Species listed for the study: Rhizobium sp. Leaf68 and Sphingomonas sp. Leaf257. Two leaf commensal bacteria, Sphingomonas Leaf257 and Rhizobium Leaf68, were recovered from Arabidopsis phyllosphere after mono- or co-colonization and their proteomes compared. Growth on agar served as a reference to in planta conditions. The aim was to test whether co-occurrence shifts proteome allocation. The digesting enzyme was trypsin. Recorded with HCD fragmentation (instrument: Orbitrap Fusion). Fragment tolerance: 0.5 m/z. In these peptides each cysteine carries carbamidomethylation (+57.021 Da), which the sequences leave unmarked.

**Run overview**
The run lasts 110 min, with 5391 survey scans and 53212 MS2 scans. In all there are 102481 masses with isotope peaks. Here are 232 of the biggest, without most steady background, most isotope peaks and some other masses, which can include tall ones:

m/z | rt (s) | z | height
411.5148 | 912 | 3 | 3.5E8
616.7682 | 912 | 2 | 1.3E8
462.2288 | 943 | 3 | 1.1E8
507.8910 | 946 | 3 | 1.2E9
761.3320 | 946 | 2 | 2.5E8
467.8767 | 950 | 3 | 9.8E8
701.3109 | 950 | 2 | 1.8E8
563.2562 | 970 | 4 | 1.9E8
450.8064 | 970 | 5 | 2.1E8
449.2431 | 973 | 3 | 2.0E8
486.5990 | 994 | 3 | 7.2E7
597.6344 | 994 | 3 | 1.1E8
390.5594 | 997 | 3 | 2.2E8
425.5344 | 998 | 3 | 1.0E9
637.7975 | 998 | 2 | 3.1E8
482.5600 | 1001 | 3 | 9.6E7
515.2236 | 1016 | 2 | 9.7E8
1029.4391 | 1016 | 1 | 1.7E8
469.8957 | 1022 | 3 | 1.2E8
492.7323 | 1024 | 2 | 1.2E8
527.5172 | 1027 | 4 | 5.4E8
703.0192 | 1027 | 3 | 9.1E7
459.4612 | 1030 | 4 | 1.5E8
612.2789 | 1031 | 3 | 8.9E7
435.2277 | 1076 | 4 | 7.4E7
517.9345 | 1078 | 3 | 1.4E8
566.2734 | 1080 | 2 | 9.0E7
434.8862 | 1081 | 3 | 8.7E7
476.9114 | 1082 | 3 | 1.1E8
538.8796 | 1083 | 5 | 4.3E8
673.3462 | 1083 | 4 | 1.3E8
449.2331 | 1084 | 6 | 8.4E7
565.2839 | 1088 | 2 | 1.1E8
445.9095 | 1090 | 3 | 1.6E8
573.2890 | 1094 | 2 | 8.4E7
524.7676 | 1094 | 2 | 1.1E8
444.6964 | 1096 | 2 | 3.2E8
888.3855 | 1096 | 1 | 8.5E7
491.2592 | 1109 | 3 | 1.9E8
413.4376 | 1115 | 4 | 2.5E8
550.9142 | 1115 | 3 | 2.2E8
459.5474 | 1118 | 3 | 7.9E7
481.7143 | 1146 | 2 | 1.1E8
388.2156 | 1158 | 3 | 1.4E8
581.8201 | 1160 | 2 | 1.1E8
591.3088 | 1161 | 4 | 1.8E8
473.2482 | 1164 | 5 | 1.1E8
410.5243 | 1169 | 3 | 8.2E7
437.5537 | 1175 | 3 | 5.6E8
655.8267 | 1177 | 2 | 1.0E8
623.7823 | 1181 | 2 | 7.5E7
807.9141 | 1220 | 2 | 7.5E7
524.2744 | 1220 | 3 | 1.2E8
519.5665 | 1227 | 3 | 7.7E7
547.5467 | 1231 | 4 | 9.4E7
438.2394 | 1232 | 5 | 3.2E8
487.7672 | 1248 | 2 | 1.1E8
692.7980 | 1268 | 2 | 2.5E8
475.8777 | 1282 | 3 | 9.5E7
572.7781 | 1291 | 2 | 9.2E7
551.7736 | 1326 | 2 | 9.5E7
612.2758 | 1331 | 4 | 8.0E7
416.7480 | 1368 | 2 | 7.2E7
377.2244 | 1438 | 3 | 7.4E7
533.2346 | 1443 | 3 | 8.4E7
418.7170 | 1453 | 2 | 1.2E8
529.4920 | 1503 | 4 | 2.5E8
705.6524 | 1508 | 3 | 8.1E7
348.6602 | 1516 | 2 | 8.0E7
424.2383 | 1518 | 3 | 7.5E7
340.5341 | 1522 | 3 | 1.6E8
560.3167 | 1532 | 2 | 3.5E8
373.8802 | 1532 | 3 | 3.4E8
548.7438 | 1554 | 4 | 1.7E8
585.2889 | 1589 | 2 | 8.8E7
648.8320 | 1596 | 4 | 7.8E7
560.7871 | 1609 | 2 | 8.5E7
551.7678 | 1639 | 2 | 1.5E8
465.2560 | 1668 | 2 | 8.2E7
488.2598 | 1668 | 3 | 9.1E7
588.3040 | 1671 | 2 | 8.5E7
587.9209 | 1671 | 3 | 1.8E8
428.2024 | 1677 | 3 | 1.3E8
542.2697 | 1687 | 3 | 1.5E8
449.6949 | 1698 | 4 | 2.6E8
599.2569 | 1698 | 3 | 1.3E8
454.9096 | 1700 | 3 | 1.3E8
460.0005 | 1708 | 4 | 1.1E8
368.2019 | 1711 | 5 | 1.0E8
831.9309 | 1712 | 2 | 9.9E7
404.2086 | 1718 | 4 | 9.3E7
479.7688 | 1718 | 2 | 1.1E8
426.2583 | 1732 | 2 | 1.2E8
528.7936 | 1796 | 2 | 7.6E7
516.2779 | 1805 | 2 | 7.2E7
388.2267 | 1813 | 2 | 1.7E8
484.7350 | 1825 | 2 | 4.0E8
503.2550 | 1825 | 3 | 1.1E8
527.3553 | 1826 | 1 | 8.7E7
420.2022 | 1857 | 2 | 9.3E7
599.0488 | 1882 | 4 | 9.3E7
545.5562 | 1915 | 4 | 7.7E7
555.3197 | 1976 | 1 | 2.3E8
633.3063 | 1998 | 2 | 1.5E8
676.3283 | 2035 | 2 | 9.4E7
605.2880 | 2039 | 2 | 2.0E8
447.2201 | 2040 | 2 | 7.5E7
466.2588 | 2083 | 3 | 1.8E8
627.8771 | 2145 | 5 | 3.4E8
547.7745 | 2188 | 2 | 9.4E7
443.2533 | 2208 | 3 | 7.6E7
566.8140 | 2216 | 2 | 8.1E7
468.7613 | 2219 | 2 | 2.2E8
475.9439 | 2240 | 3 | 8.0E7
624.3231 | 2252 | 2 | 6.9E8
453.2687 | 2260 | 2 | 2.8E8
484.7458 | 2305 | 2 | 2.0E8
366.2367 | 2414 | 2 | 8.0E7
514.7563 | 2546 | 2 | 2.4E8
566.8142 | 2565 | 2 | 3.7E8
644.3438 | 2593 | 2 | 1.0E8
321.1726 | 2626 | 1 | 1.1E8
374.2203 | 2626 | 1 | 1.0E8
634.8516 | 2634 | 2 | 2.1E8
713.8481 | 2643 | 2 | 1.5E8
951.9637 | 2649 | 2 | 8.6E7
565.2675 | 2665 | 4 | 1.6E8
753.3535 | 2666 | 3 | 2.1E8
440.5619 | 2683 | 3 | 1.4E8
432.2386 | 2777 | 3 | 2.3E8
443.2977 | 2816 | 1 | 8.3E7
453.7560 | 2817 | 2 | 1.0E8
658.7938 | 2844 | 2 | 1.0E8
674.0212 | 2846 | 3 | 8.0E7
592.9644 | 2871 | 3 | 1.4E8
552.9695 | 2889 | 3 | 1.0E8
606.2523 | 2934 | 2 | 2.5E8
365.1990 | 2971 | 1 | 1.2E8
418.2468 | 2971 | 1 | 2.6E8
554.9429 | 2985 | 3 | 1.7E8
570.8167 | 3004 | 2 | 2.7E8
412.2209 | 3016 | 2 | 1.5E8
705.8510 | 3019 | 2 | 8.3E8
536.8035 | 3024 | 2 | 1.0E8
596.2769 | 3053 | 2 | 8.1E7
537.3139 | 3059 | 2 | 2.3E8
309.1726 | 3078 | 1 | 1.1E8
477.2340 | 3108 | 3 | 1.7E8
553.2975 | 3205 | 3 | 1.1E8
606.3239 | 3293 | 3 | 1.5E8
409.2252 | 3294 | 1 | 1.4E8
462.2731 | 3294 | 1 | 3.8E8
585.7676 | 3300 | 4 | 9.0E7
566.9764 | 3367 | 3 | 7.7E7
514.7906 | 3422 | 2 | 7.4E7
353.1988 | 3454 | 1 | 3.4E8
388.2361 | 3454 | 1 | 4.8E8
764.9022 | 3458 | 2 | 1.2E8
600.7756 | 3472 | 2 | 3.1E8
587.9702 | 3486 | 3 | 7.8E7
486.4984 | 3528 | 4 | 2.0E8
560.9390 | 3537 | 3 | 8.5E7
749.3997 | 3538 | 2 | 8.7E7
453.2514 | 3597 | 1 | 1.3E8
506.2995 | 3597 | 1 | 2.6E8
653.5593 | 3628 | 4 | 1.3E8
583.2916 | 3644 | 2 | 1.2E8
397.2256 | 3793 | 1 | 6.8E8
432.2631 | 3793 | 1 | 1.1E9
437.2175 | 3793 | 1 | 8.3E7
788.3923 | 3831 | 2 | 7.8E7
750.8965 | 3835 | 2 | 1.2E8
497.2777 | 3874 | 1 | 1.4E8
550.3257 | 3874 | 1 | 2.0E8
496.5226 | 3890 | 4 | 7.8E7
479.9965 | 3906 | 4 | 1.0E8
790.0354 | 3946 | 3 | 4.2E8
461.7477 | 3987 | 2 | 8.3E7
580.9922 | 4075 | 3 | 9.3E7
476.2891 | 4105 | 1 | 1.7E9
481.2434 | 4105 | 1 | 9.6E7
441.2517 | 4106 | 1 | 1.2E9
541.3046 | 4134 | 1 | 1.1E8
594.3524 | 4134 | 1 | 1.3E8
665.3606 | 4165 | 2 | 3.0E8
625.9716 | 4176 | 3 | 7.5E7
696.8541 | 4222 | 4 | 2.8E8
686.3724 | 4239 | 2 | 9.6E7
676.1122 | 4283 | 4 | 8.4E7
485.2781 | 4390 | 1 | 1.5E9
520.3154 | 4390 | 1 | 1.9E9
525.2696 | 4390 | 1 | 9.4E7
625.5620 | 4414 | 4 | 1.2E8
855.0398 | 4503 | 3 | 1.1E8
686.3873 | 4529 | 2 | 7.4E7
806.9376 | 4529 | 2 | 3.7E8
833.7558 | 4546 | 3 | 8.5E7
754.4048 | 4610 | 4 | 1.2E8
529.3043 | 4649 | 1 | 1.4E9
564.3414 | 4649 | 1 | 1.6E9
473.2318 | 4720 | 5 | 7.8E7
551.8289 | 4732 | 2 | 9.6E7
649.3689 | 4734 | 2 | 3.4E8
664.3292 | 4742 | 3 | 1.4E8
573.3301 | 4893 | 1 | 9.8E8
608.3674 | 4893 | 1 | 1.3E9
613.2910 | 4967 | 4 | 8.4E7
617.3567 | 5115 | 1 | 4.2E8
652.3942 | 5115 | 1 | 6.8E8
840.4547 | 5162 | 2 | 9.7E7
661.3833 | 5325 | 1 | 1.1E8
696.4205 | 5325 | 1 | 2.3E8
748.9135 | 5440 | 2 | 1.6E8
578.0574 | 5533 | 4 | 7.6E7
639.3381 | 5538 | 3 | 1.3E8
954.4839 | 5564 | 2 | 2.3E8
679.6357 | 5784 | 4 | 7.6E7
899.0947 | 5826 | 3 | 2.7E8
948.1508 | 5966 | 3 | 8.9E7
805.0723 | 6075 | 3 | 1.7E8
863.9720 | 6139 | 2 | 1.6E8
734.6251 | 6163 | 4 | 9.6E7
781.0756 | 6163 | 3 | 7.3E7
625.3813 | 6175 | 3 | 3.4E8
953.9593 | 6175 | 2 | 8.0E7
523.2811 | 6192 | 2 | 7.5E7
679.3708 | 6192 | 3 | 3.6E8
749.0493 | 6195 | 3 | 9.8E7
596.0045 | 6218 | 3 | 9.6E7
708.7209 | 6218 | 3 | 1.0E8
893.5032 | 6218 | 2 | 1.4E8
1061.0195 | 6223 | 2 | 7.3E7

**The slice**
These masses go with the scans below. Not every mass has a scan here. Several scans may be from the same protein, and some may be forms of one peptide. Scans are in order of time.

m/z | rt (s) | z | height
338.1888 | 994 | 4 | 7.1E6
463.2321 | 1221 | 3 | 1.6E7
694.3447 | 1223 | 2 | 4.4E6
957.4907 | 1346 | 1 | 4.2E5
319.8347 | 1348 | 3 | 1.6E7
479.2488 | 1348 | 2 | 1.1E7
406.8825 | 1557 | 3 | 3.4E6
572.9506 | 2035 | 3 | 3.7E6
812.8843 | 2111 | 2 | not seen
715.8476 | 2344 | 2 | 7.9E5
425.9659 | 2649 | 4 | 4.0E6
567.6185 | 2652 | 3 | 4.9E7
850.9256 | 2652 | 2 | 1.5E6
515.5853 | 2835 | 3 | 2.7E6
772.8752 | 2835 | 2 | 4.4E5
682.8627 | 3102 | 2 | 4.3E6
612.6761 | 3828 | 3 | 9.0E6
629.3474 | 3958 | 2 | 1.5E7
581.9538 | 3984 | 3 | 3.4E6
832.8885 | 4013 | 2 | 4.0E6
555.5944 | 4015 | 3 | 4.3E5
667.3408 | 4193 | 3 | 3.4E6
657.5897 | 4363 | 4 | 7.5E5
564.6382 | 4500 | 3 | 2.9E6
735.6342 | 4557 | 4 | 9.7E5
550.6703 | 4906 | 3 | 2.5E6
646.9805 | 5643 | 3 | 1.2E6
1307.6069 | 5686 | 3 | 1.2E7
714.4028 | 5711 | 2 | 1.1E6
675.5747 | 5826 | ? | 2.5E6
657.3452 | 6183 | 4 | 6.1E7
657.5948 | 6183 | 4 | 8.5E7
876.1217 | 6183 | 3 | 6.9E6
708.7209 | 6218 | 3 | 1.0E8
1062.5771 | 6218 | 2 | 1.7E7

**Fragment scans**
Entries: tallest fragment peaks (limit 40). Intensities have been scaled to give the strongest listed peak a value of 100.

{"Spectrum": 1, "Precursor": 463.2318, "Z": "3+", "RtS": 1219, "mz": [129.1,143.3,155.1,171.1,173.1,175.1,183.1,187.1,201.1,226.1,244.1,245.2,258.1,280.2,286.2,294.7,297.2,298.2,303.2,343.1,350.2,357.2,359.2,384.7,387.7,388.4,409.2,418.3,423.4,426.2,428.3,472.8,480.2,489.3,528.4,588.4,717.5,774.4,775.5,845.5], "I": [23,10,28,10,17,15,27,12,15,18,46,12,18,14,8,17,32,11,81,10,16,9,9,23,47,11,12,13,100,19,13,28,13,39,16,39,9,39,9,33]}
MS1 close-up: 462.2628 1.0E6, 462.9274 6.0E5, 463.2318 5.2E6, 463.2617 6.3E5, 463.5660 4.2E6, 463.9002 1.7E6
Labelled peaks: 173.1 a2 | 175.1 y1 | 183.1 b2-H2O | 201.1 b2 | 286.2 y2-NH3 | 294.7 y5(2+) | 297.2 b3-H2O | 303.2 y2 | 350.2 y6-H2O(2+) | 359.2 y6(2+) | 387.7 y7(2+) | 418.3 y3 | 423.4 y8(2+) | 426.2 b4-H2O | 472.8 y9(2+) | 489.3 y4 | 528.4 y10-H2O(2+) | 588.4 y5 | 717.5 y6 | 774.4 y7 | 775.5 y7 isotope | 845.5 y8
Ranked matches: {"EANEVAGEVADKR": "99%"}
From: Ferritin-like domain-containing protein (N4G62_01625, A0ABU5LLC4, Sphingomonas sanguinis)

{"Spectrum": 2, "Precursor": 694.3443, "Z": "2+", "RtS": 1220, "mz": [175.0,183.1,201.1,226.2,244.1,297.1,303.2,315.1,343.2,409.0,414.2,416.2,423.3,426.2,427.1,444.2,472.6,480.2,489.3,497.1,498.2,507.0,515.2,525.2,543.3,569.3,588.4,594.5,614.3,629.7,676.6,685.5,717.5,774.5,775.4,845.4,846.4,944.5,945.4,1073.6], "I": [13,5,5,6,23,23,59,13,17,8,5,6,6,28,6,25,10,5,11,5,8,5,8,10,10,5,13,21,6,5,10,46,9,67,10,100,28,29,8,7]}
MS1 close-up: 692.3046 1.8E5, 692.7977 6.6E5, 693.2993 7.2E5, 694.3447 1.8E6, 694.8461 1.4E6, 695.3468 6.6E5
The same neutral mass as scan 1, in a different charge state and at about the same time. The peaks in common include that scan's y2, y4, y5, y6, y7, y8, y8(2+) and y9(2+).
Labelled peaks: 175.0 y1 | 183.1 b2-H2O | 201.1 b2 | 297.1 b3-H2O | 303.2 y2 | 315.1 b3 | 414.2 y8-H2O(2+) | 416.2 a4 | 423.3 y8(2+) | 426.2 b4-H2O | 444.2 b4 | 472.6 y9(2+) | 489.3 y4 | 515.2 a5 | 525.2 b5-H2O | 543.3 b5 | 588.4 y5 | 594.5 y11(2+) | 614.3 b6 | 685.5 parent-H2O(2+) | 717.5 y6 | 774.5 y7 | 775.4 y7 isotope | 845.4 y8 | 846.4 y8 isotope | 944.5 y9 | 945.4 y9 isotope | 1073.6 y10
Ranked matches: {"EANEVAGEVADKR": "99%"}
From: Ferritin-like domain-containing protein (N4G62_01625, A0ABU5LLC4, Sphingomonas sanguinis)

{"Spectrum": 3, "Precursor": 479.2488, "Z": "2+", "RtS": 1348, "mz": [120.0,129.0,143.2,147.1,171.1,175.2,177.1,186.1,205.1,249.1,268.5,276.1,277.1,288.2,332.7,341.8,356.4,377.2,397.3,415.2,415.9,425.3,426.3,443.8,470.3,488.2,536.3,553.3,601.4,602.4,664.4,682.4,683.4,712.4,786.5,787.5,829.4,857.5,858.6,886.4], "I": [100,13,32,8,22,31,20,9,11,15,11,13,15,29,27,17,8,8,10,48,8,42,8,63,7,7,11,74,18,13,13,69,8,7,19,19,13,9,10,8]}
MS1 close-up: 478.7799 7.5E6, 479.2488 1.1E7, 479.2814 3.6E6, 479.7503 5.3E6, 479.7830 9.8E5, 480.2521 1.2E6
Labelled peaks: 120.0 Imm-F | 129.0 b2 | 175.2 y1 | 276.1 b3 | 277.1 y4(2+) | 288.2 y2 | 332.7 y5-H2O(2+) | 341.8 y5(2+) | 377.2 a4 | 415.2 y6(2+) | 425.3 y3 | 426.3 y3 isotope | 443.8 y7(2+) | 470.3 parent-H2O(2+) | 536.3 y4-NH3 | 553.3 y4 | 664.4 y5-H2O | 682.4 y5 | 683.4 y5 isotope | 829.4 y6 | 886.4 y7
Ranked matches: {"AGFEQHLR": "99%"}
From: Ferritin-like domain-containing protein (N4G62_01625, A0ABU5LLC4, Sphingomonas sanguinis)

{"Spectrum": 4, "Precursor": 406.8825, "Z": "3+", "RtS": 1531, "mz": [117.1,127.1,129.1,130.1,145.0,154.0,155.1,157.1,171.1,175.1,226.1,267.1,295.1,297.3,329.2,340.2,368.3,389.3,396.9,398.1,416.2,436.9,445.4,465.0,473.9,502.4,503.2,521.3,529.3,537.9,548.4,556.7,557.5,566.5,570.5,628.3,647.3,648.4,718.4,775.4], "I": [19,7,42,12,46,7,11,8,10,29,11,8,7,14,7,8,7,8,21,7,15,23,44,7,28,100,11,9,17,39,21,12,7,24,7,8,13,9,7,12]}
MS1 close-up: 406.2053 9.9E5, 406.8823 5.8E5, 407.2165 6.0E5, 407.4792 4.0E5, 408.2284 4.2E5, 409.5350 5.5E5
Labelled peaks: 117.1 a2 | 127.1 b2-H2O | 145.0 b2 | 157.1 y1-H2O | 175.1 y1 | 297.3 y8(3+) | 368.3 y6(2+) | 396.9 y7(2+) | 445.4 y8(2+) | 465.0 y9-H2O(2+) | 473.9 y9(2+) | 502.4 y10(2+) | 537.9 y11(2+) | 548.4 y4-NH3 | 566.5 y12(2+) | 647.3 y5-NH3 | 718.4 y6-NH3 | 775.4 y7-NH3
Ranked matches: {"SGAGGPGAVSFRR": "99%"}
From: GTPase Obg (obgE, A0A7Y7QWC7, Sphingomonas sanguinis)

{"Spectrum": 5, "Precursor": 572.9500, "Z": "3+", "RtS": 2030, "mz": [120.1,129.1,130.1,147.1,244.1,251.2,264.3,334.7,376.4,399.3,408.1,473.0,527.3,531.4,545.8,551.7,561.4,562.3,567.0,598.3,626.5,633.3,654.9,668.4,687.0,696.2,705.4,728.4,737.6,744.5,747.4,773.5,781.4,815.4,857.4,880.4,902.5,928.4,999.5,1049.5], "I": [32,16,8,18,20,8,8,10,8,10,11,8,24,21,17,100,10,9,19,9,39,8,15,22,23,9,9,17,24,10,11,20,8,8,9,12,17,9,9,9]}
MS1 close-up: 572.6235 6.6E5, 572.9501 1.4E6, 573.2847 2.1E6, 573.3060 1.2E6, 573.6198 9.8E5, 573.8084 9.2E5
Labelled peaks: 120.1 Imm-F | 129.1 a1 or y1-H2O | 147.1 y1 | 244.1 y2 | 264.3 b4(2+) | 334.7 y6(2+) | 399.3 b3 or y7-H2O(2+) | 408.1 y7(2+) | 473.0 y8(2+) | 527.3 b4 | 531.4 y5 | 567.0 parent-H2O(3+) | 626.5 b5 | 668.4 y6 | 687.0 b11(2+) | 728.4 b12-H2O(2+) | 737.6 b12(2+) | 773.5 b6 | 815.4 y7 | 902.5 b7 | 1049.5 b8
Ranked matches: {"RLEQVFEM(+15.99)HGETPK": "99%"}
From: Ferritin-like domain-containing protein (N4G62_01625, A0ABU5LLC4, Sphingomonas sanguinis)

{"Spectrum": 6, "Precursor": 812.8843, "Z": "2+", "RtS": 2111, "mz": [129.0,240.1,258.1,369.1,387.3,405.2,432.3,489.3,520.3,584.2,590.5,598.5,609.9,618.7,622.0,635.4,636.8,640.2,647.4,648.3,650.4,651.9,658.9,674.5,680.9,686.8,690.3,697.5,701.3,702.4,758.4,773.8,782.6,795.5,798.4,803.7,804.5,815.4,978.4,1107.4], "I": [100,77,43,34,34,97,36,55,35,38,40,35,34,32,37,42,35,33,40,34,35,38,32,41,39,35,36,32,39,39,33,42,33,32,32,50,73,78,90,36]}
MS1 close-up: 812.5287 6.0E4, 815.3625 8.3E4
Labelled peaks: 129.0 y1-H2O | 240.1 b2-H2O | 258.1 b2 | 405.2 b3 | 432.3 y5 | 489.3 y6 | 647.4 b5 | 701.3 y8 | 758.4 y9 | 803.7 parent-H2O(2+) | 815.4 y10 | 978.4 y11 | 1107.4 y12
Ranked matches: {"EKFIEYGGPDGGNGGK": "99%"}
From: a variant or close relative of GTPase Obg (obgE, A0A7Y7QWC7, Sphingomonas sanguinis)

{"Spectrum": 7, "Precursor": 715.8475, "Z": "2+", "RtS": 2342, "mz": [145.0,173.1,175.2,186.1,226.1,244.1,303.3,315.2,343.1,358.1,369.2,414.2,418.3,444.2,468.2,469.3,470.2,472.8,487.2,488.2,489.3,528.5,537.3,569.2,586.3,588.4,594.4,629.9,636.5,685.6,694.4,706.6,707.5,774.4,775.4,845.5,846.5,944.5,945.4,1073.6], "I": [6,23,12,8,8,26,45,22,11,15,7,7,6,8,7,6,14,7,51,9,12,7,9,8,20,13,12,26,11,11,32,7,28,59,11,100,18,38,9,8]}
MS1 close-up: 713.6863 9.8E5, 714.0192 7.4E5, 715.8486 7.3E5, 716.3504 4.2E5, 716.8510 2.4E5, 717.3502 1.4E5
Compared with scan 2, the neutral mass is about 43.01 Da heavier. The peaks in common include scan 2's y4, y5, y7, y8, y9, y9(2+), y10 and y11(2+). Shifted by that mass: that scan's b2 to 244.1, b3 to 358.1, b4 to 487.2, b5 to 586.3.
Labelled peaks: 145.0 a1 | 173.1 b1 | 175.2 y1 | 226.1 b2-H2O | 244.1 b2 | 303.3 y2 | 358.1 b3 | 414.2 y8-H2O(2+) | 418.3 y3 | 470.2 b4-NH3 | 472.8 y9(2+) | 487.2 b4 | 488.2 b4 isotope | 489.3 y4 | 528.5 y10-H2O(2+) | 537.3 y10(2+) | 569.2 b5-NH3 | 586.3 b5 | 588.4 y5 | 594.4 y11(2+) | 629.9 y12(2+) | 774.4 y7 | 775.4 y7 isotope | 845.5 y8 | 846.5 y8 isotope | 944.5 y9 | 945.4 y9 isotope | 1073.6 y10
Ranked matches: {"(+43.01)-EANEVAGEVADKR": "90%"}
From: Ferritin-like domain-containing protein (N4G62_01625, A0ABU5LLC4, Sphingomonas sanguinis)

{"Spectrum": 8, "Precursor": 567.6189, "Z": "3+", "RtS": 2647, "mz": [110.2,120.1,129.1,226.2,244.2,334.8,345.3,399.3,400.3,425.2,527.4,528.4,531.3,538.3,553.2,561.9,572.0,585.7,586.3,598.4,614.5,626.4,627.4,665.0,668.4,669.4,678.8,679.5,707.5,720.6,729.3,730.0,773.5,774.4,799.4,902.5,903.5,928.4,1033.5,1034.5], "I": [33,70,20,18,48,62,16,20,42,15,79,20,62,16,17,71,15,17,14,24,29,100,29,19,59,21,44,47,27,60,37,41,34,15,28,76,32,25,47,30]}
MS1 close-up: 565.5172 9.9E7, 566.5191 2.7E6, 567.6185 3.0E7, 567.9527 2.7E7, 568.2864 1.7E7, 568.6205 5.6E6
Against scan 5, the neutral mass is about 15.99 Da lighter. The peaks in common include that scan's b4, b5, b6, b7, y2, y5, y6 and y6(2+). Shifted by that mass, divided by the ion's charge: that scan's b8 to 1033.5, b11(2+) to 678.8, b12(2+) to 729.3, y7 to 799.4, y7(2+) to 400.3.
Labelled peaks: 110.2 Imm-H | 120.1 Imm-F | 129.1 a1 or y1-H2O | 226.2 y2-H2O | 244.2 y2 | 334.8 y6(2+) | 345.3 y3 | 399.3 b3 | 400.3 y7(2+) | 527.4 b4 | 528.4 b4 isotope | 531.3 y5 | 538.3 y9(2+) | 561.9 parent-H2O(3+) | 585.7 b9(2+) | 598.4 a5 | 614.5 b10(2+) | 626.4 b5 | 627.4 b5 isotope | 668.4 y6 | 669.4 y6 isotope | 678.8 b11(2+) | 707.5 y12-H2O(2+) | 720.6 b12-H2O(2+) | 729.3 b12(2+) | 773.5 b6 | 774.4 b6 isotope | 799.4 y7 | 902.5 b7 | 903.5 b7 isotope | 928.4 y8 | 1033.5 b8 | 1034.5 b8 isotope
Ranked matches: {"RLEQVFEMHGETPK": "99%"}
From: Ferritin-like domain-containing protein (N4G62_01625, A0ABU5LLC4, Sphingomonas sanguinis)

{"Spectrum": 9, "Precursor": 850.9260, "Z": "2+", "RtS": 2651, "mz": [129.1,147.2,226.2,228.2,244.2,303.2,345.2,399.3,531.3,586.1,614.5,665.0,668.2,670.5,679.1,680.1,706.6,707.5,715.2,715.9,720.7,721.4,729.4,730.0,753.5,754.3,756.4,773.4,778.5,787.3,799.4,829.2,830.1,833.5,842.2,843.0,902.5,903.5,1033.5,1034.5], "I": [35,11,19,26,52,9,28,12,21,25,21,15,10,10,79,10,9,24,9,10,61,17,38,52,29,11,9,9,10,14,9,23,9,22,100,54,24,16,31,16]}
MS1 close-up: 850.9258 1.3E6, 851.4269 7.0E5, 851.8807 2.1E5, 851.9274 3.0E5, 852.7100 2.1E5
The same neutral mass as scan 8, at another charge and at about the same time. The peaks in common include that scan's b8, b10(2+), b11(2+), b12(2+), y2, y3, y5 and y7.
Labelled peaks: 129.1 a1 | 147.2 y1 | 226.2 y2-H2O | 244.2 y2 | 345.2 y3 | 399.3 b3 | 531.3 y5 | 614.5 b10(2+) | 679.1 b11(2+) | 707.5 y12-H2O(2+) | 729.4 b12(2+) | 756.4 b6-NH3 | 773.4 b6 | 799.4 y7 | 842.2 parent-H2O(2+) | 902.5 b7 | 903.5 b7 isotope | 1033.5 b8 | 1034.5 b8 isotope
Ranked matches: {"RLEQVFEMHGETPK": "99%"}
From: Ferritin-like domain-containing protein (N4G62_01625, A0ABU5LLC4, Sphingomonas sanguinis)

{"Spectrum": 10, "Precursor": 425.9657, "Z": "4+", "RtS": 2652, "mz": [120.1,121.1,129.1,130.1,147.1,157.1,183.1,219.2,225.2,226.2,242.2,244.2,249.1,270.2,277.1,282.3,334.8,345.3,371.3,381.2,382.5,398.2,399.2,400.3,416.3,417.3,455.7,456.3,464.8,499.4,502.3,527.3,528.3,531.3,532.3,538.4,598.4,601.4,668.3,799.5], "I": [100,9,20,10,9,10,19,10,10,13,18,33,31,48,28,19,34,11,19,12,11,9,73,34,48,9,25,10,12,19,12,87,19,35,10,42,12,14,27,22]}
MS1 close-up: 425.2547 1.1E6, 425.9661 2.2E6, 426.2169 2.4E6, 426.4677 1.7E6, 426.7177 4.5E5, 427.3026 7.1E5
The same neutral mass as scan 8, in a different charge state and at about the same time. Recurring here: that scan's b4, y2, y3, y5, y6, y6(2+), y7 and y9(2+).
Labelled peaks: 120.1 Imm-F | 129.1 a1 or y1-H2O | 147.1 y1 | 226.2 y2-H2O | 242.2 a2 | 244.2 y2 | 270.2 b2 | 334.8 y6(2+) | 345.3 y3 | 371.3 a3 | 381.2 b3-H2O | 399.2 b3 | 455.7 y8-H2O(2+) | 464.8 y8(2+) | 527.3 b4 | 528.3 b4 isotope | 531.3 y5 | 532.3 y5 isotope | 538.4 y9(2+) | 668.3 y6 | 799.5 y7
Ranked matches: {"RLEQVFEMHGETPK": "99%"}
From: Ferritin-like domain-containing protein (N4G62_01625, A0ABU5LLC4, Sphingomonas sanguinis)

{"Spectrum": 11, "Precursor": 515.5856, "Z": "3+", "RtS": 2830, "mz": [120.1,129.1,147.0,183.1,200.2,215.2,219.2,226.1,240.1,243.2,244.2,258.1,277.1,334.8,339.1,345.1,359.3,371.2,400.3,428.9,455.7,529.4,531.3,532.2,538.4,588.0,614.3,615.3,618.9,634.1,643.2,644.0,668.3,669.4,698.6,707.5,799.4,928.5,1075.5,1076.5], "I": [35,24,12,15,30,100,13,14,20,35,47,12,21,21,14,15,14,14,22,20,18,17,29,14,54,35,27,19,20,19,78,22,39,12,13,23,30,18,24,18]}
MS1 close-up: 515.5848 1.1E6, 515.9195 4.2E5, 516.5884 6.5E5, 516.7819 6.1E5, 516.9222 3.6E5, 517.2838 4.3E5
Relative to scan 10, this peptide measures about 156.10 Da lighter. The peaks in common include that scan's y1, y2, y3, y5, y6, y6(2+), y7 and y9(2+). Moved by the same mass: scan 10's b3 to 243.2 (b2 here), b4 to 371.2 (b3 here).
Labelled peaks: 120.1 Imm-F | 129.1 y1-H2O | 147.0 y1 | 215.2 a2 | 226.1 y2-H2O or b2-NH3 | 243.2 b2 | 244.2 y2 | 334.8 y6(2+) | 345.1 y3 | 359.3 y9(3+) | 371.2 b3 | 400.3 y7(2+) | 455.7 y8-H2O(2+) | 529.4 y9-H2O(2+) | 531.3 y5 | 538.4 y9(2+) | 588.0 y10(2+) | 668.3 y6 | 669.4 y6 isotope | 707.5 y12-H2O(2+) | 799.4 y7 | 928.5 y8 | 1075.5 y9 | 1076.5 y9 isotope
Ranked matches: {"LEQVFEMHGETPK": "99%"}
From: Ferritin-like domain-containing protein (N4G62_01625, A0ABU5LLC4, Sphingomonas sanguinis)

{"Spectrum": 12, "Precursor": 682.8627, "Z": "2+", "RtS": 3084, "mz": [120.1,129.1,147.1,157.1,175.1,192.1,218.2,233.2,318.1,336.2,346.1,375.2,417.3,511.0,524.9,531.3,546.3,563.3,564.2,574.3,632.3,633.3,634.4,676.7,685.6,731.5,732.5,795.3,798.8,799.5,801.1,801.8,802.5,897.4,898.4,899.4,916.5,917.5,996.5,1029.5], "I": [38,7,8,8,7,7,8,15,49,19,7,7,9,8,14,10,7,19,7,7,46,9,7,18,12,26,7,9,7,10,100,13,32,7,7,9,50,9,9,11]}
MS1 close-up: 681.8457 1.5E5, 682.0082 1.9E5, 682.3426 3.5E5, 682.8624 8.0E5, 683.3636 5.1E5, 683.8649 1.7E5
Labelled peaks: 120.1 Imm-F | 129.1 y1-H2O | 147.1 y1 | 218.2 y2 | 318.1 b3-H2O | 336.2 b3 | 417.3 y4 | 531.3 y5 | 546.3 b5-NH3 | 563.3 b5 | 564.2 b5 isotope | 632.3 y6 | 633.3 y6 isotope | 634.4 b6 | 731.5 y7 | 732.5 y7 isotope | 802.5 y8 | 899.4 y9-NH3 | 916.5 y9 | 917.5 y9 isotope | 1029.5 y10
Ranked matches: {"STFINAVTNAQAK": "99%"}
From: GTPase Obg (obgE, A0A7Y7QWC7, Sphingomonas sanguinis)

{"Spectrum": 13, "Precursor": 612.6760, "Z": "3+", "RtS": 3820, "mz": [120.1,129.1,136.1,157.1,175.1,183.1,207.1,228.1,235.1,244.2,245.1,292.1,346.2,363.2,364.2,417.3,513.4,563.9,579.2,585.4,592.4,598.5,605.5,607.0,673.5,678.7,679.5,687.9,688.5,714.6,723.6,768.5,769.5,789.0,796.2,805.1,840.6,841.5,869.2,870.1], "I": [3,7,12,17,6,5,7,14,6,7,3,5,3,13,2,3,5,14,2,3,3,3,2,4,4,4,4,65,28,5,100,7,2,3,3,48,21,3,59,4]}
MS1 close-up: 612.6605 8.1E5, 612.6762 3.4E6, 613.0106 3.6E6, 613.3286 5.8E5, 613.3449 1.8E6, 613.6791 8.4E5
Labelled peaks: 120.1 Imm-F | 129.1 a2 | 136.1 Imm-Y | 157.1 b2 | 175.1 y1 | 228.1 b3 | 363.2 a4 | 513.4 y9(2+) | 563.9 y10(2+) | 687.9 y12(2+) | 723.6 y13(2+) | 768.5 y7 | 769.5 y7 isotope | 805.1 y14(2+) | 840.6 y15(2+) | 869.2 y16(2+)
Ranked matches: {"VGAYAFTTTRPQLGVVR": "99%"}
From: GTPase Obg (obgE, A0A7Y7QWC7, Sphingomonas sanguinis)

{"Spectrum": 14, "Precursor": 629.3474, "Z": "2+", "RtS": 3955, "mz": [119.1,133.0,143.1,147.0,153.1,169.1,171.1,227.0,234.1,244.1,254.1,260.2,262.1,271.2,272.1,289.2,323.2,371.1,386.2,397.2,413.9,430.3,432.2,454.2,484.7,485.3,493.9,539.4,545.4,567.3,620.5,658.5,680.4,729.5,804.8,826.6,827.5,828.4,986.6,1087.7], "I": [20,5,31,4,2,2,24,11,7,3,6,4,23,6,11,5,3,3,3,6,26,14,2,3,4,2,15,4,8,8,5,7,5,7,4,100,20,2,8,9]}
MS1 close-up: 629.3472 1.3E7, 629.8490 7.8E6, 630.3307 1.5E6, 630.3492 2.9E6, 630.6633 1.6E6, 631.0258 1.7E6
Labelled peaks: 143.1 a2 | 147.0 y1 | 153.1 b2-H2O | 171.1 b2 | 244.1 a3 | 254.1 b3-H2O | 260.2 y2 | 272.1 b3 | 413.9 y8(2+) | 430.3 y4 | 432.2 b4 | 493.9 y9(2+) | 545.4 y5 | 620.5 parent-H2O(2+) | 658.5 y6 | 729.5 y7 | 826.6 y8 | 827.5 y8 isotope | 828.4 b8 | 986.6 y9 | 1087.7 y10
Ranked matches: {"AVTCPAIDGIIK": "99%"}
From: Ferritin-like domain-containing protein (N4G62_01625, A0ABU5LLC4, Sphingomonas sanguinis)

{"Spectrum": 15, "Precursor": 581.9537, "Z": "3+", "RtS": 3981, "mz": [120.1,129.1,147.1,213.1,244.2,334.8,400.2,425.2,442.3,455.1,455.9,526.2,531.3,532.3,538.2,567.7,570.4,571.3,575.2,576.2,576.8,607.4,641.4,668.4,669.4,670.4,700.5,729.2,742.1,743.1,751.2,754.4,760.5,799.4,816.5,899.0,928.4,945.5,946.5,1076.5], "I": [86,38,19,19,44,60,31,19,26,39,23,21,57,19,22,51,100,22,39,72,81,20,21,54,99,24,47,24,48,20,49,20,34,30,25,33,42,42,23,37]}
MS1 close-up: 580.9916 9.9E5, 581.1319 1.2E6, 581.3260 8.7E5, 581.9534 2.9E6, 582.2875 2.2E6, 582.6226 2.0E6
Relative to scan 9, this peptide measures about 43.00 Da heavier. The peaks in common include scan 9's y1, y2 and y5. Shifted by that mass, divided by the ion's charge: that scan's b3 to 442.3, b6 to 816.5, b7 to 945.5, b8 to 1076.5, b11(2+) to 700.5.
Labelled peaks: 120.1 Imm-F | 129.1 y1-H2O | 147.1 y1 | 244.2 y2 | 334.8 y6(2+) | 400.2 y7(2+) | 425.2 b3-NH3 | 442.3 b3 | 531.3 y5 | 532.3 y5 isotope | 538.2 y9(2+) | 570.4 b4 | 571.3 b4 isotope | 576.2 parent-H2O(3+) | 607.4 b9(2+) | 641.4 a5 | 668.4 y6 | 669.4 b5 | 670.4 b5 isotope | 700.5 b11(2+) | 751.2 b12(2+) | 799.4 y7 or b13(2+) | 816.5 b6 | 928.4 y8 | 945.5 b7 | 946.5 b7 isotope | 1076.5 b8
Ranked matches: {"(+43.01)-RLEQVFEMHGETPK": "75%", "other": "25%"}
From: Ferritin-like domain-containing protein (N4G62_01625, A0ABU5LLC4, Sphingomonas sanguinis), if the peptide is right

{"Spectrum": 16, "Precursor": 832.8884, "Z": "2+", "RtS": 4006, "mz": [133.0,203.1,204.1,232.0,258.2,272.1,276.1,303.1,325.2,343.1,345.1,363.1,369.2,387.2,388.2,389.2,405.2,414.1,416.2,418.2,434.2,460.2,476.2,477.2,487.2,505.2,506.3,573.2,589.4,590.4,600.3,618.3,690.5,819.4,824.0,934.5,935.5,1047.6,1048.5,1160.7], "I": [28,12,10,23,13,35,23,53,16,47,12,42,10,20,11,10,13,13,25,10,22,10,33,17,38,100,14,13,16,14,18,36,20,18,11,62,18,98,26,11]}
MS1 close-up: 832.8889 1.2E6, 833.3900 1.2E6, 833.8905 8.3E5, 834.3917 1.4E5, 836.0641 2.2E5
Labelled peaks: 203.1 b2 | 258.2 y2-H2O | 276.1 y2 | 345.1 b3-H2O | 363.1 b3 | 387.2 y3-H2O | 405.2 y3 | 416.2 b4-H2O | 434.2 b4 | 476.2 y4 | 487.2 b5-H2O | 505.2 b5 | 506.3 b5 isotope | 589.4 y5 | 600.3 b6-H2O | 618.3 b6 | 690.5 y6 | 819.4 y7 | 824.0 parent-H2O(2+) | 934.5 y8 | 935.5 y8 isotope | 1047.6 y9 | 1048.5 y9 isotope | 1160.7 y10
Ranked matches: {"SDCAAILDETLAEEK": "99%"}
From: Ferritin-like domain-containing protein (N4G62_01625, A0ABU5LLC4, Sphingomonas sanguinis)

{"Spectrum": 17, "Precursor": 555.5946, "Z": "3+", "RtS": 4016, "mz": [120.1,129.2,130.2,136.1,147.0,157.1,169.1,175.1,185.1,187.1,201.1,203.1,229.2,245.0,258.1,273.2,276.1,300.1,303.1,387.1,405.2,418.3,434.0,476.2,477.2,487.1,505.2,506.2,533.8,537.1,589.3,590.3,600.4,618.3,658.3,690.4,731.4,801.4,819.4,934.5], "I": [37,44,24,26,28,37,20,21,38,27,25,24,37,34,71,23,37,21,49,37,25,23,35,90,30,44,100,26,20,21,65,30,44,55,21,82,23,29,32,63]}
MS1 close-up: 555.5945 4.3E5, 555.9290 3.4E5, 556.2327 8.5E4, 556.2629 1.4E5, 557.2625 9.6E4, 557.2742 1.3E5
Same neutral mass as scan 16, in a different charge state and at about the same time. The peaks in common include scan 16's b6, y2, y3, y4, y5, y6, y7 and y8.
Labelled peaks: 129.2 y1-H2O | 147.0 y1 | 175.1 a2 | 203.1 b2 | 276.1 y2 | 405.2 y3 | 434.0 b4 | 476.2 y4 | 477.2 y4 isotope | 487.1 b5-H2O | 505.2 b5 | 506.2 b5 isotope | 589.3 y5 | 590.3 y5 isotope | 618.3 b6 | 690.4 y6 | 731.4 b7 | 801.4 y7-H2O | 819.4 y7 | 934.5 y8
Ranked matches: {"SDCAAILDETLAEEK": "99%"}
From: Ferritin-like domain-containing protein (N4G62_01625, A0ABU5LLC4, Sphingomonas sanguinis)

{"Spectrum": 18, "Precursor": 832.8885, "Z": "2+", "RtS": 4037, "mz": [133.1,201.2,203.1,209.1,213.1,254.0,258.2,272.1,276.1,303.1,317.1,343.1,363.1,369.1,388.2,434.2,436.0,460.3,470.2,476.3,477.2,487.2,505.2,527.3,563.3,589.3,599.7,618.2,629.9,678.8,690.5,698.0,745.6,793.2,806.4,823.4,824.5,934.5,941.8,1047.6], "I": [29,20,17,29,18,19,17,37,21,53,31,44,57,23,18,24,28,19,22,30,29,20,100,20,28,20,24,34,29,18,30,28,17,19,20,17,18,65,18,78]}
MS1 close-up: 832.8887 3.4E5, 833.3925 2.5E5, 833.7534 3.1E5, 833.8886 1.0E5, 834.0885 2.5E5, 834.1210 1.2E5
Same precursor as scan 16. Shared peaks include that scan's b5, b6, y2, y4, y5, y6, y8 and y9.
Labelled peaks: 203.1 b2 | 258.2 y2-H2O | 276.1 y2 | 363.1 b3 | 388.2 y3-NH3 | 434.2 b4 | 476.3 y4 | 487.2 b5-H2O | 505.2 b5 | 589.3 y5 | 618.2 b6 | 690.5 y6 | 934.5 y8 | 1047.6 y9
Ranked matches: {"SDCAAILDETLAEEK": "99%"}
From: Ferritin-like domain-containing protein (N4G62_01625, A0ABU5LLC4, Sphingomonas sanguinis)

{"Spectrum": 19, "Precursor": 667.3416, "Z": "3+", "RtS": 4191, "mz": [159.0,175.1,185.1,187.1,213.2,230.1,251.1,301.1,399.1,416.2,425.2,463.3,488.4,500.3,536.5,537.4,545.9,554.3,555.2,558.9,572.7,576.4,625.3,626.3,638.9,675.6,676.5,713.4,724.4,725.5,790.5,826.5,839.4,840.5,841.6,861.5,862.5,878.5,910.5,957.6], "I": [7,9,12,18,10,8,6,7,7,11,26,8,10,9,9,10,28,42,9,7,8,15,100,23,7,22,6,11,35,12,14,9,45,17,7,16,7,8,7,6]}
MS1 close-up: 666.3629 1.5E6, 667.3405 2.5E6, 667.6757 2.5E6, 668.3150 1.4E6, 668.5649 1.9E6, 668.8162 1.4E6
Labelled peaks: 175.1 y1 | 185.1 a2 | 213.2 b2 | 425.2 y3 | 463.3 b4 | 488.4 b9(2+) | 545.9 b10(2+) | 554.3 y4 | 555.2 y4 isotope | 558.9 y15(3+) | 576.4 b5 | 625.3 y5 | 626.3 y5 isotope | 638.9 b12(2+) | 675.6 b6 | 676.5 b6 isotope | 724.4 y6 | 725.5 y6 isotope | 790.5 b7 | 839.4 y7 | 840.5 y7 isotope | 861.5 b8 | 862.5 b8 isotope | 910.5 y8 | 957.6 b9-H2O
Ranked matches: {"VLLHLVDANDADVAESYR": "99%"}
From: GTPase Obg (obgE, A0A7Y7QWC7, Sphingomonas sanguinis)

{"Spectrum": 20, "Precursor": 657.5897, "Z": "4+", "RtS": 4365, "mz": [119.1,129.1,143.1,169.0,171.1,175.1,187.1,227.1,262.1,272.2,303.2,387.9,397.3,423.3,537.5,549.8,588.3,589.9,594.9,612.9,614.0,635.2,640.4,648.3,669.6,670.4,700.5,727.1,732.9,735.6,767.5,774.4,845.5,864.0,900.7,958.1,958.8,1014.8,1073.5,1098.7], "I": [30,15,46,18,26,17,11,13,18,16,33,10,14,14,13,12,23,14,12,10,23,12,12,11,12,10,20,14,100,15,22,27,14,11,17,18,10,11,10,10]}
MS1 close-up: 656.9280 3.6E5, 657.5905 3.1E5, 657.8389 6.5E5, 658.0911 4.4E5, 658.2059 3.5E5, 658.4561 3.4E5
Compared with scan 2, this peptide measures about 1239.66 Da heavier. Shared peaks include that scan's y1, y2, y5, y7, y8, y8(2+) and y10.
Labelled peaks: 143.1 a2 | 171.1 b2 | 175.1 y1 | 272.2 b3 | 303.2 y2 | 387.9 y7(2+) | 423.3 y8(2+) | 537.5 y10(2+) | 588.3 y5 | 594.9 y11(2+) or y17-H2O(3+) | 732.9 y21(3+) | 774.4 y7 | 845.5 y8 | 900.7 y17(2+) | 958.1 y18(2+) | 1014.8 y19(2+) | 1073.5 y10 | 1098.7 y21(2+)
Ranked matches: {"AVTCPAIDGIIKEAN(+0.98)EVAGEVADKR": "98%"}
From: Ferritin-like domain-containing protein (N4G62_01625, A0ABU5LLC4, Sphingomonas sanguinis)

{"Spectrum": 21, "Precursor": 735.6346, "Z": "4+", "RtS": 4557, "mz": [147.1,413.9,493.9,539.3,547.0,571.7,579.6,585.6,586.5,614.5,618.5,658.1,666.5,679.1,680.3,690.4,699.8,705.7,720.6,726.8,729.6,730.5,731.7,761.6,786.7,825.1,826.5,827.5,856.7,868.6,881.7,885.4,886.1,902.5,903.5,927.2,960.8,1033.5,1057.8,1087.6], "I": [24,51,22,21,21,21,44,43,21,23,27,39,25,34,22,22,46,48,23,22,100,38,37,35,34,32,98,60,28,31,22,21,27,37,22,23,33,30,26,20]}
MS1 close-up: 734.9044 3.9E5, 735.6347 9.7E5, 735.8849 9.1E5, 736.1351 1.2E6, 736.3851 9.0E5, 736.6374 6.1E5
Relative to scan 9, this peptide measures about 1238.67 Da heavier. Shared peaks include that scan's b7, b8, b10(2+), b11(2+) and y1.
Labelled peaks: 147.1 y1 | 413.9 y8(2+) | 493.9 y9(2+) | 571.7 y16(3+) | 585.6 b15(3+) or b9(2+) | 614.5 b10(2+) | 618.5 b16(3+) | 679.1 b11(2+) | 705.7 b18(3+) | 729.6 y7 or b12(2+) | 761.6 b20(3+) | 826.5 y8 | 827.5 y8 isotope | 856.7 b23(3+) or y16(2+) | 868.6 b15-H2O(2+) | 902.5 b7 | 903.5 b7 isotope | 927.2 b16(2+) | 1033.5 b8 | 1057.8 b18(2+) | 1087.6 y10
Ranked matches: {"RLEQVFEMHGETPKAVTCPAIDGIIK": "90%"}
From: Ferritin-like domain-containing protein (N4G62_01625, A0ABU5LLC4, Sphingomonas sanguinis)

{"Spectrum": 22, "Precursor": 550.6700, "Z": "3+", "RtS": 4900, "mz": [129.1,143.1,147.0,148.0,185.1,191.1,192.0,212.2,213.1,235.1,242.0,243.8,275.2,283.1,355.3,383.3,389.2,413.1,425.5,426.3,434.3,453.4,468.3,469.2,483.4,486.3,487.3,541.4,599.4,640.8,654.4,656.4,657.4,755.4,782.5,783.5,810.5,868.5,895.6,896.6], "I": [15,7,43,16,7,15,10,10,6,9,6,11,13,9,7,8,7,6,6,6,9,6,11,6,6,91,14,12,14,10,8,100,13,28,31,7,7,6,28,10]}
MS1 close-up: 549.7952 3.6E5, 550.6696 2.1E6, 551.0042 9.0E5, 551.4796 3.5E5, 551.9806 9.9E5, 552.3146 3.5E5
Labelled peaks: 129.1 y1-H2O | 147.0 y1 | 243.8 y5(2+) | 275.2 y3 | 355.3 b3 | 389.2 y4 | 468.3 b4 or y5-H2O | 486.3 y5 | 487.3 y5 isotope | 599.4 y6 | 654.4 b6 | 656.4 y7 | 657.4 y7 isotope | 755.4 y8 | 782.5 b8 | 783.5 b8 isotope | 868.5 y9 | 895.6 b9 | 896.6 b9 isotope
Ranked matches: {"LKLLADAGLVGLPNAGK": "99%"}
From: GTPase Obg (obgE, A0A7Y7QWC7, Sphingomonas sanguinis)

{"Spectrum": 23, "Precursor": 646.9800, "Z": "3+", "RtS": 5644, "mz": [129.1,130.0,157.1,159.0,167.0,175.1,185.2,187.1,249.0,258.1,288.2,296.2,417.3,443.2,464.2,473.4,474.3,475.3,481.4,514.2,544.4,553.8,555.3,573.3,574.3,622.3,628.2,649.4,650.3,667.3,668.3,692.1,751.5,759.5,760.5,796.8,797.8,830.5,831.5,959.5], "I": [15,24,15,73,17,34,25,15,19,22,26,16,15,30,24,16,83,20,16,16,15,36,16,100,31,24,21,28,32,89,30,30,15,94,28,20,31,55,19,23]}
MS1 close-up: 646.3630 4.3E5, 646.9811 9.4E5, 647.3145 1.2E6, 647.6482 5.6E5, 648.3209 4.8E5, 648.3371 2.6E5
Labelled peaks: 157.1 y1-H2O | 159.0 Imm-W | 175.1 y1 | 249.0 b2-NH3 | 288.2 y2 | 417.3 b8-H2O(2+) | 464.2 b5-NH3 | 474.3 y3 | 475.3 y3 isotope | 555.3 b10(2+) or y4-H2O | 573.3 y4 | 574.3 y4 isotope | 649.4 b6-H2O | 650.3 b6-NH3 | 667.3 b6 | 668.3 b6 isotope | 759.5 y5 | 760.5 y5 isotope | 830.5 y6 | 831.5 y6 isotope | 959.5 y7
Ranked matches: {"QHGTGWPSEEAWVWLR": "99%"}
From: GTPase Obg (obgE, A0A7Y7QWC7, Sphingomonas sanguinis)

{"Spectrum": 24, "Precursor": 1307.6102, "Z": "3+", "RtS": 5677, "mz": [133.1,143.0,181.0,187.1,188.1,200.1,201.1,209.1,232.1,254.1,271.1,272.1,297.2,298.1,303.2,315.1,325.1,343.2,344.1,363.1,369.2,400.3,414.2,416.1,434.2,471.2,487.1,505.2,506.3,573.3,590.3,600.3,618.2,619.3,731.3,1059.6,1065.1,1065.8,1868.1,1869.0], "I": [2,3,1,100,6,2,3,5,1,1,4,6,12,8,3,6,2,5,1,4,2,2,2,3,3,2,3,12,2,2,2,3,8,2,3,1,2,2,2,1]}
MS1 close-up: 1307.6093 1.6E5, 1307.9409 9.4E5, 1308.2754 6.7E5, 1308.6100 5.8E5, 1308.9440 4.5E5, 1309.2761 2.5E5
Labelled peaks: none
Ranked matches: no confident match

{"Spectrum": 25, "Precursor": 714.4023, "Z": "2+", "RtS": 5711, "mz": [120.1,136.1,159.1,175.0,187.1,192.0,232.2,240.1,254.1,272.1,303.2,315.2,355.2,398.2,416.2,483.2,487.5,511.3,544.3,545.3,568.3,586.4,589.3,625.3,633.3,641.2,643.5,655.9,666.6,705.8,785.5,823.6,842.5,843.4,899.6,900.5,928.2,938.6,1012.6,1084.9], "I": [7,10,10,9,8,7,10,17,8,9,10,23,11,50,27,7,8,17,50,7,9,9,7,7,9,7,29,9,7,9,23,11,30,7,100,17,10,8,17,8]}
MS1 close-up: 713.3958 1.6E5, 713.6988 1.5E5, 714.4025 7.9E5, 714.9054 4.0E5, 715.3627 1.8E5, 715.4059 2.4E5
Labelled peaks: 175.0 y1 | 303.2 y3 | 398.2 b4-H2O or y4-H2O | 416.2 b4 or y4 | 511.3 b5-H2O | 544.3 y5 | 545.3 y5 isotope | 568.3 b6-H2O | 586.4 b6 | 625.3 b7-H2O | 643.5 b7 | 785.5 y8 | 842.5 y9 | 843.4 y9 isotope | 899.6 y10 | 900.5 y10 isotope | 1012.6 y11 or b11
Ranked matches: {"SKAELGGGLAQLGAR": "98%"}
From: Carbon monoxide dehydrogenase (GR206_24500, A0A6N9ZMM8, Rhizobium laguerreae)

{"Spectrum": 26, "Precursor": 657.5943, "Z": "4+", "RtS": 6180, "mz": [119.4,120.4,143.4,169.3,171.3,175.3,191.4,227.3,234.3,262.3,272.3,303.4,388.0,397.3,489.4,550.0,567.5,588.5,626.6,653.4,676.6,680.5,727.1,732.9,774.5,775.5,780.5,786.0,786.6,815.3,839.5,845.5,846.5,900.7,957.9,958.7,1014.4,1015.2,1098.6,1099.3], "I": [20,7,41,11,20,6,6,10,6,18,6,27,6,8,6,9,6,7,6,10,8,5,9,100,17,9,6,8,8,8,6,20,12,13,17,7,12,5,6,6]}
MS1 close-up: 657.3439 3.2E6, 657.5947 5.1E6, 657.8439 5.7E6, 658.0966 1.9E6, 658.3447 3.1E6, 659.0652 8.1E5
Labelled peaks: 143.4 a2 | 171.3 b2 | 175.3 y1 | 272.3 b3 | 303.4 y2 | 388.0 y7(2+) | 489.4 y4 | 588.5 y5 | 774.5 y7 | 775.5 y7 isotope | 786.0 y22(3+) | 815.3 y15(2+) | 845.5 y8 | 846.5 y8 isotope | 957.9 y18(2+) | 1014.4 y19(2+)
Ranked matches: {"AVTCPAIDGIIKEANEVAGEVADKR with an M+1 precursor": "80%", "AVTCPAIDGIIKEAN(+0.98)EVAGEVADKR": "10%"}
A deamidated peptide is hard to tell from a heavier isotope of the unmodified one.
From: Ferritin-like domain-containing protein (N4G62_01625, A0ABU5LLC4, Sphingomonas sanguinis)

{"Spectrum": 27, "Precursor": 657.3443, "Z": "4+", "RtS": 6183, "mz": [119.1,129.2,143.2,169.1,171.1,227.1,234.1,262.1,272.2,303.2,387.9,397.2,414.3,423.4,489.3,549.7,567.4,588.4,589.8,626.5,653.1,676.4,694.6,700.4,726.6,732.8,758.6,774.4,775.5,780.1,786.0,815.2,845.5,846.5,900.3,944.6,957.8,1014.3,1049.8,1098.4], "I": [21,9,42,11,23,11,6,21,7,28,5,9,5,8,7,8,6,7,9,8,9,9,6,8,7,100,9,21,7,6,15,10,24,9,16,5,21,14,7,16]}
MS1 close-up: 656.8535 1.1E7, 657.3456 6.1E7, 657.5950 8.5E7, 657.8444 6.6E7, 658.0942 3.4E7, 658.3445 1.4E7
Against scan 20, this peptide measures about 0.98 Da lighter. Recurring here: scan 20's y7(2+), y8, y8(2+), y17(2+), y18(2+), y19(2+), y21(2+) and y21(3+).
Labelled peaks: 143.2 a2 | 171.1 b2 | 272.2 b3 | 303.2 y2 | 387.9 y7(2+) | 423.4 y8(2+) | 489.3 y4 | 588.4 y5 | 653.1 parent-H2O(4+) | 694.6 y13(2+) | 732.8 y21(3+) | 758.6 y14(2+) | 774.4 y7 | 775.5 y7 isotope | 786.0 y22(3+) | 815.2 y15(2+) | 845.5 y8 | 846.5 y8 isotope | 900.3 y17(2+) | 944.6 y9 | 957.8 y18(2+) | 1014.3 y19(2+) | 1049.8 y20(2+) | 1098.4 y21(2+)
Ranked matches: {"AVTCPAIDGIIKEANEVAGEVADKR": "99%"}
From: Ferritin-like domain-containing protein (N4G62_01625, A0ABU5LLC4, Sphingomonas sanguinis)

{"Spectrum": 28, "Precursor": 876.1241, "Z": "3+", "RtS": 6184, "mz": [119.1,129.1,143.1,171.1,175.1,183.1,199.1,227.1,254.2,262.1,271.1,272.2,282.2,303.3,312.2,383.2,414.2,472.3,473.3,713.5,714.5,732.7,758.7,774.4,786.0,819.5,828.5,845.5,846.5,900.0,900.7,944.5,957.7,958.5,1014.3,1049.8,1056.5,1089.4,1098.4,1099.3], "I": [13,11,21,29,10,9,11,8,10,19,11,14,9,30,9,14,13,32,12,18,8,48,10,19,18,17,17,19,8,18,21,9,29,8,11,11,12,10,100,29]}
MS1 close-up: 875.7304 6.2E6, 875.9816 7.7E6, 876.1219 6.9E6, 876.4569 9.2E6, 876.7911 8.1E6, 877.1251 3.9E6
Same neutral mass as scan 27, in a different charge state and at about the same time. Recurring here: that scan's y14(2+), y17(2+), y18(2+), y19(2+), y20(2+), y21(2+), y21(3+) and y22(3+).
Labelled peaks: 143.1 a2 | 171.1 b2 | 175.1 y1 | 254.2 b3-H2O | 272.2 b3 | 303.3 y2 | 414.2 b4-H2O | 472.3 y4-NH3 | 473.3 y4-NH3 isotope | 713.5 b7 | 714.5 b7 isotope | 732.7 y21(3+) | 758.7 y14(2+) | 774.4 y7 | 786.0 y22(3+) | 819.5 y23(3+) | 828.5 b8 or y8-NH3 | 845.5 y8 | 846.5 y8 isotope | 900.0 y17(2+) | 944.5 y9 | 957.7 y18(2+) | 1014.3 y19(2+) | 1049.8 y20(2+) | 1056.5 y10-NH3 | 1098.4 y21(2+)
Ranked matches: {"AVTCPAIDGIIKEANEVAGEVADKR": "99%"}
From: Ferritin-like domain-containing protein (N4G62_01625, A0ABU5LLC4, Sphingomonas sanguinis)

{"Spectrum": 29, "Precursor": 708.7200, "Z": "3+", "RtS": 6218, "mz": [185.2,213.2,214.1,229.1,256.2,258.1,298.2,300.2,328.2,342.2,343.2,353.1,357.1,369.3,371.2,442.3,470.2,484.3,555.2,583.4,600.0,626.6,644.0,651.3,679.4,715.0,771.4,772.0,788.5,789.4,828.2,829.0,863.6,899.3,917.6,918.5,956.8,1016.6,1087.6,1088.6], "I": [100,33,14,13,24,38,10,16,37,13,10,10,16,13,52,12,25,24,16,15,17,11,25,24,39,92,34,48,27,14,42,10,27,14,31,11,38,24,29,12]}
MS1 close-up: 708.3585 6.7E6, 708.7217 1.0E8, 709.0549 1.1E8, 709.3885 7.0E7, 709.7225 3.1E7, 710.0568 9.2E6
Labelled peaks: 185.2 a2 | 213.2 b2 | 229.1 y2-NH3 | 300.2 a3 | 328.2 b3 | 342.2 y3-NH3 | 442.3 a5 | 470.2 b5 | 555.2 b12(2+) | 583.4 b6 | 600.0 y17(3+) or y10-NH3(2+) | 644.0 y11(2+) | 651.3 y5 | 679.4 y12(2+) | 715.0 y13(2+) | 771.4 y14(2+) | 788.5 y6 | 789.4 y6 isotope | 828.2 y15(2+) | 863.6 y16(2+) | 899.3 y17(2+) | 917.6 y7 | 918.5 y7 isotope | 956.8 y18(2+) | 1016.6 y8 | 1087.6 y9 | 1088.6 y9 isotope
Ranked matches: {"VLDAALIAAAQAVEHYEIAR": "99%"}
From: Ferritin-like domain-containing protein (N4G62_01625, A0ABU5LLC4, Sphingomonas sanguinis)

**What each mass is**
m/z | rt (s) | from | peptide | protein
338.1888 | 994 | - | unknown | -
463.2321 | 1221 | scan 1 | EANEVAGEVADKR | Ferritin-like domain-containing protein (A0ABU5LLC4)
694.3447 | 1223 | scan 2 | EANEVAGEVADKR | Ferritin-like domain-containing protein (A0ABU5LLC4)
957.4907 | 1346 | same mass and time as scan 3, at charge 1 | AGFEQHLR | Ferritin-like domain-containing protein (A0ABU5LLC4)
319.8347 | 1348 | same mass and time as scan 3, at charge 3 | AGFEQHLR | Ferritin-like domain-containing protein (A0ABU5LLC4)
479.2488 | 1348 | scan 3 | AGFEQHLR | Ferritin-like domain-containing protein (A0ABU5LLC4)
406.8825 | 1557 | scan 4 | SGAGGPGAVSFRR | obgE
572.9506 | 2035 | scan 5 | RLEQVFEM(+15.99)HGETPK | Ferritin-like domain-containing protein (A0ABU5LLC4)
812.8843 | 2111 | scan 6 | EKFIEYGGPDGGNGGK | a variant or close relative of obgE
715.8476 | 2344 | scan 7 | (+43.01)-EANEVAGEVADKR | Ferritin-like domain-containing protein (A0ABU5LLC4)
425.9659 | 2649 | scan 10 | RLEQVFEMHGETPK | Ferritin-like domain-containing protein (A0ABU5LLC4)
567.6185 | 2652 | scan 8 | RLEQVFEMHGETPK | Ferritin-like domain-containing protein (A0ABU5LLC4)
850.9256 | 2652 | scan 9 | RLEQVFEMHGETPK | Ferritin-like domain-containing protein (A0ABU5LLC4)
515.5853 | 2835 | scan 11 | LEQVFEMHGETPK | Ferritin-like domain-containing protein (A0ABU5LLC4)
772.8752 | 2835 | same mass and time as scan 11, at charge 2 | LEQVFEMHGETPK | Ferritin-like domain-containing protein (A0ABU5LLC4)
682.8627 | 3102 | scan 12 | STFINAVTNAQAK | obgE
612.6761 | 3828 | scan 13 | VGAYAFTTTRPQLGVVR | obgE
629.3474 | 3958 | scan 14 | AVTCPAIDGIIK | Ferritin-like domain-containing protein (A0ABU5LLC4)
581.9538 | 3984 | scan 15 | (+43.01)-RLEQVFEMHGETPK (uncertain) | Ferritin-like domain-containing protein (A0ABU5LLC4), if the peptide is right
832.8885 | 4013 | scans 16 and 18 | SDCAAILDETLAEEK | Ferritin-like domain-containing protein (A0ABU5LLC4)
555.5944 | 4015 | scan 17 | SDCAAILDETLAEEK | Ferritin-like domain-containing protein (A0ABU5LLC4)
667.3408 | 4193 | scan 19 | VLLHLVDANDADVAESYR | obgE
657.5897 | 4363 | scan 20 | AVTCPAIDGIIKEAN(+0.98)EVAGEVADKR | Ferritin-like domain-containing protein (A0ABU5LLC4)
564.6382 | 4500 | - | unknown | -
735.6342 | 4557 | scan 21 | RLEQVFEMHGETPKAVTCPAIDGIIK | Ferritin-like domain-containing protein (A0ABU5LLC4)
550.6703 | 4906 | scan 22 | LKLLADAGLVGLPNAGK | obgE
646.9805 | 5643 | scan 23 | QHGTGWPSEEAWVWLR | obgE
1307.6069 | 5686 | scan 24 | unknown | -
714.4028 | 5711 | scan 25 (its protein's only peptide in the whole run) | SKAELGGGLAQLGAR | Carbon monoxide dehydrogenase (A0A6N9ZMM8) (rests on one peptide)
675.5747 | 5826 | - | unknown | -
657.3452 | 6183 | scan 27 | AVTCPAIDGIIKEANEVAGEVADKR | Ferritin-like domain-containing protein (A0ABU5LLC4)
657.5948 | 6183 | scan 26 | AVTCPAIDGIIKEANEVAGEVADKR with an M+1 precursor (uncertain) | Ferritin-like domain-containing protein (A0ABU5LLC4)
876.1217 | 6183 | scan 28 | AVTCPAIDGIIKEANEVAGEVADKR | Ferritin-like domain-containing protein (A0ABU5LLC4)
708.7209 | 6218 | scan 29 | VLDAALIAAAQAVEHYEIAR | Ferritin-like domain-containing protein (A0ABU5LLC4)
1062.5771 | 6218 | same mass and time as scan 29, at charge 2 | VLDAALIAAAQAVEHYEIAR | Ferritin-like domain-containing protein (A0ABU5LLC4)

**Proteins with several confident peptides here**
- Scans 1, 2, 3, 5, 7, 8, 9, 10, 11, 14, 16, 17, 18, 20, 21, 26, 27, 28 and 29: 9 peptides of Ferritin-like domain-containing protein (N4G62_01625, A0ABU5LLC4, Sphingomonas sanguinis). These scans cover residues 47-54, 62-120 and 134-148 of its 172 residues. Scan 15 may belong here too.
- Scans 4, 6, 12, 13, 19, 22 and 23: 7 peptides of GTPase Obg (obgE, A0A7Y7QWC7, Sphingomonas sanguinis) or of its close relatives.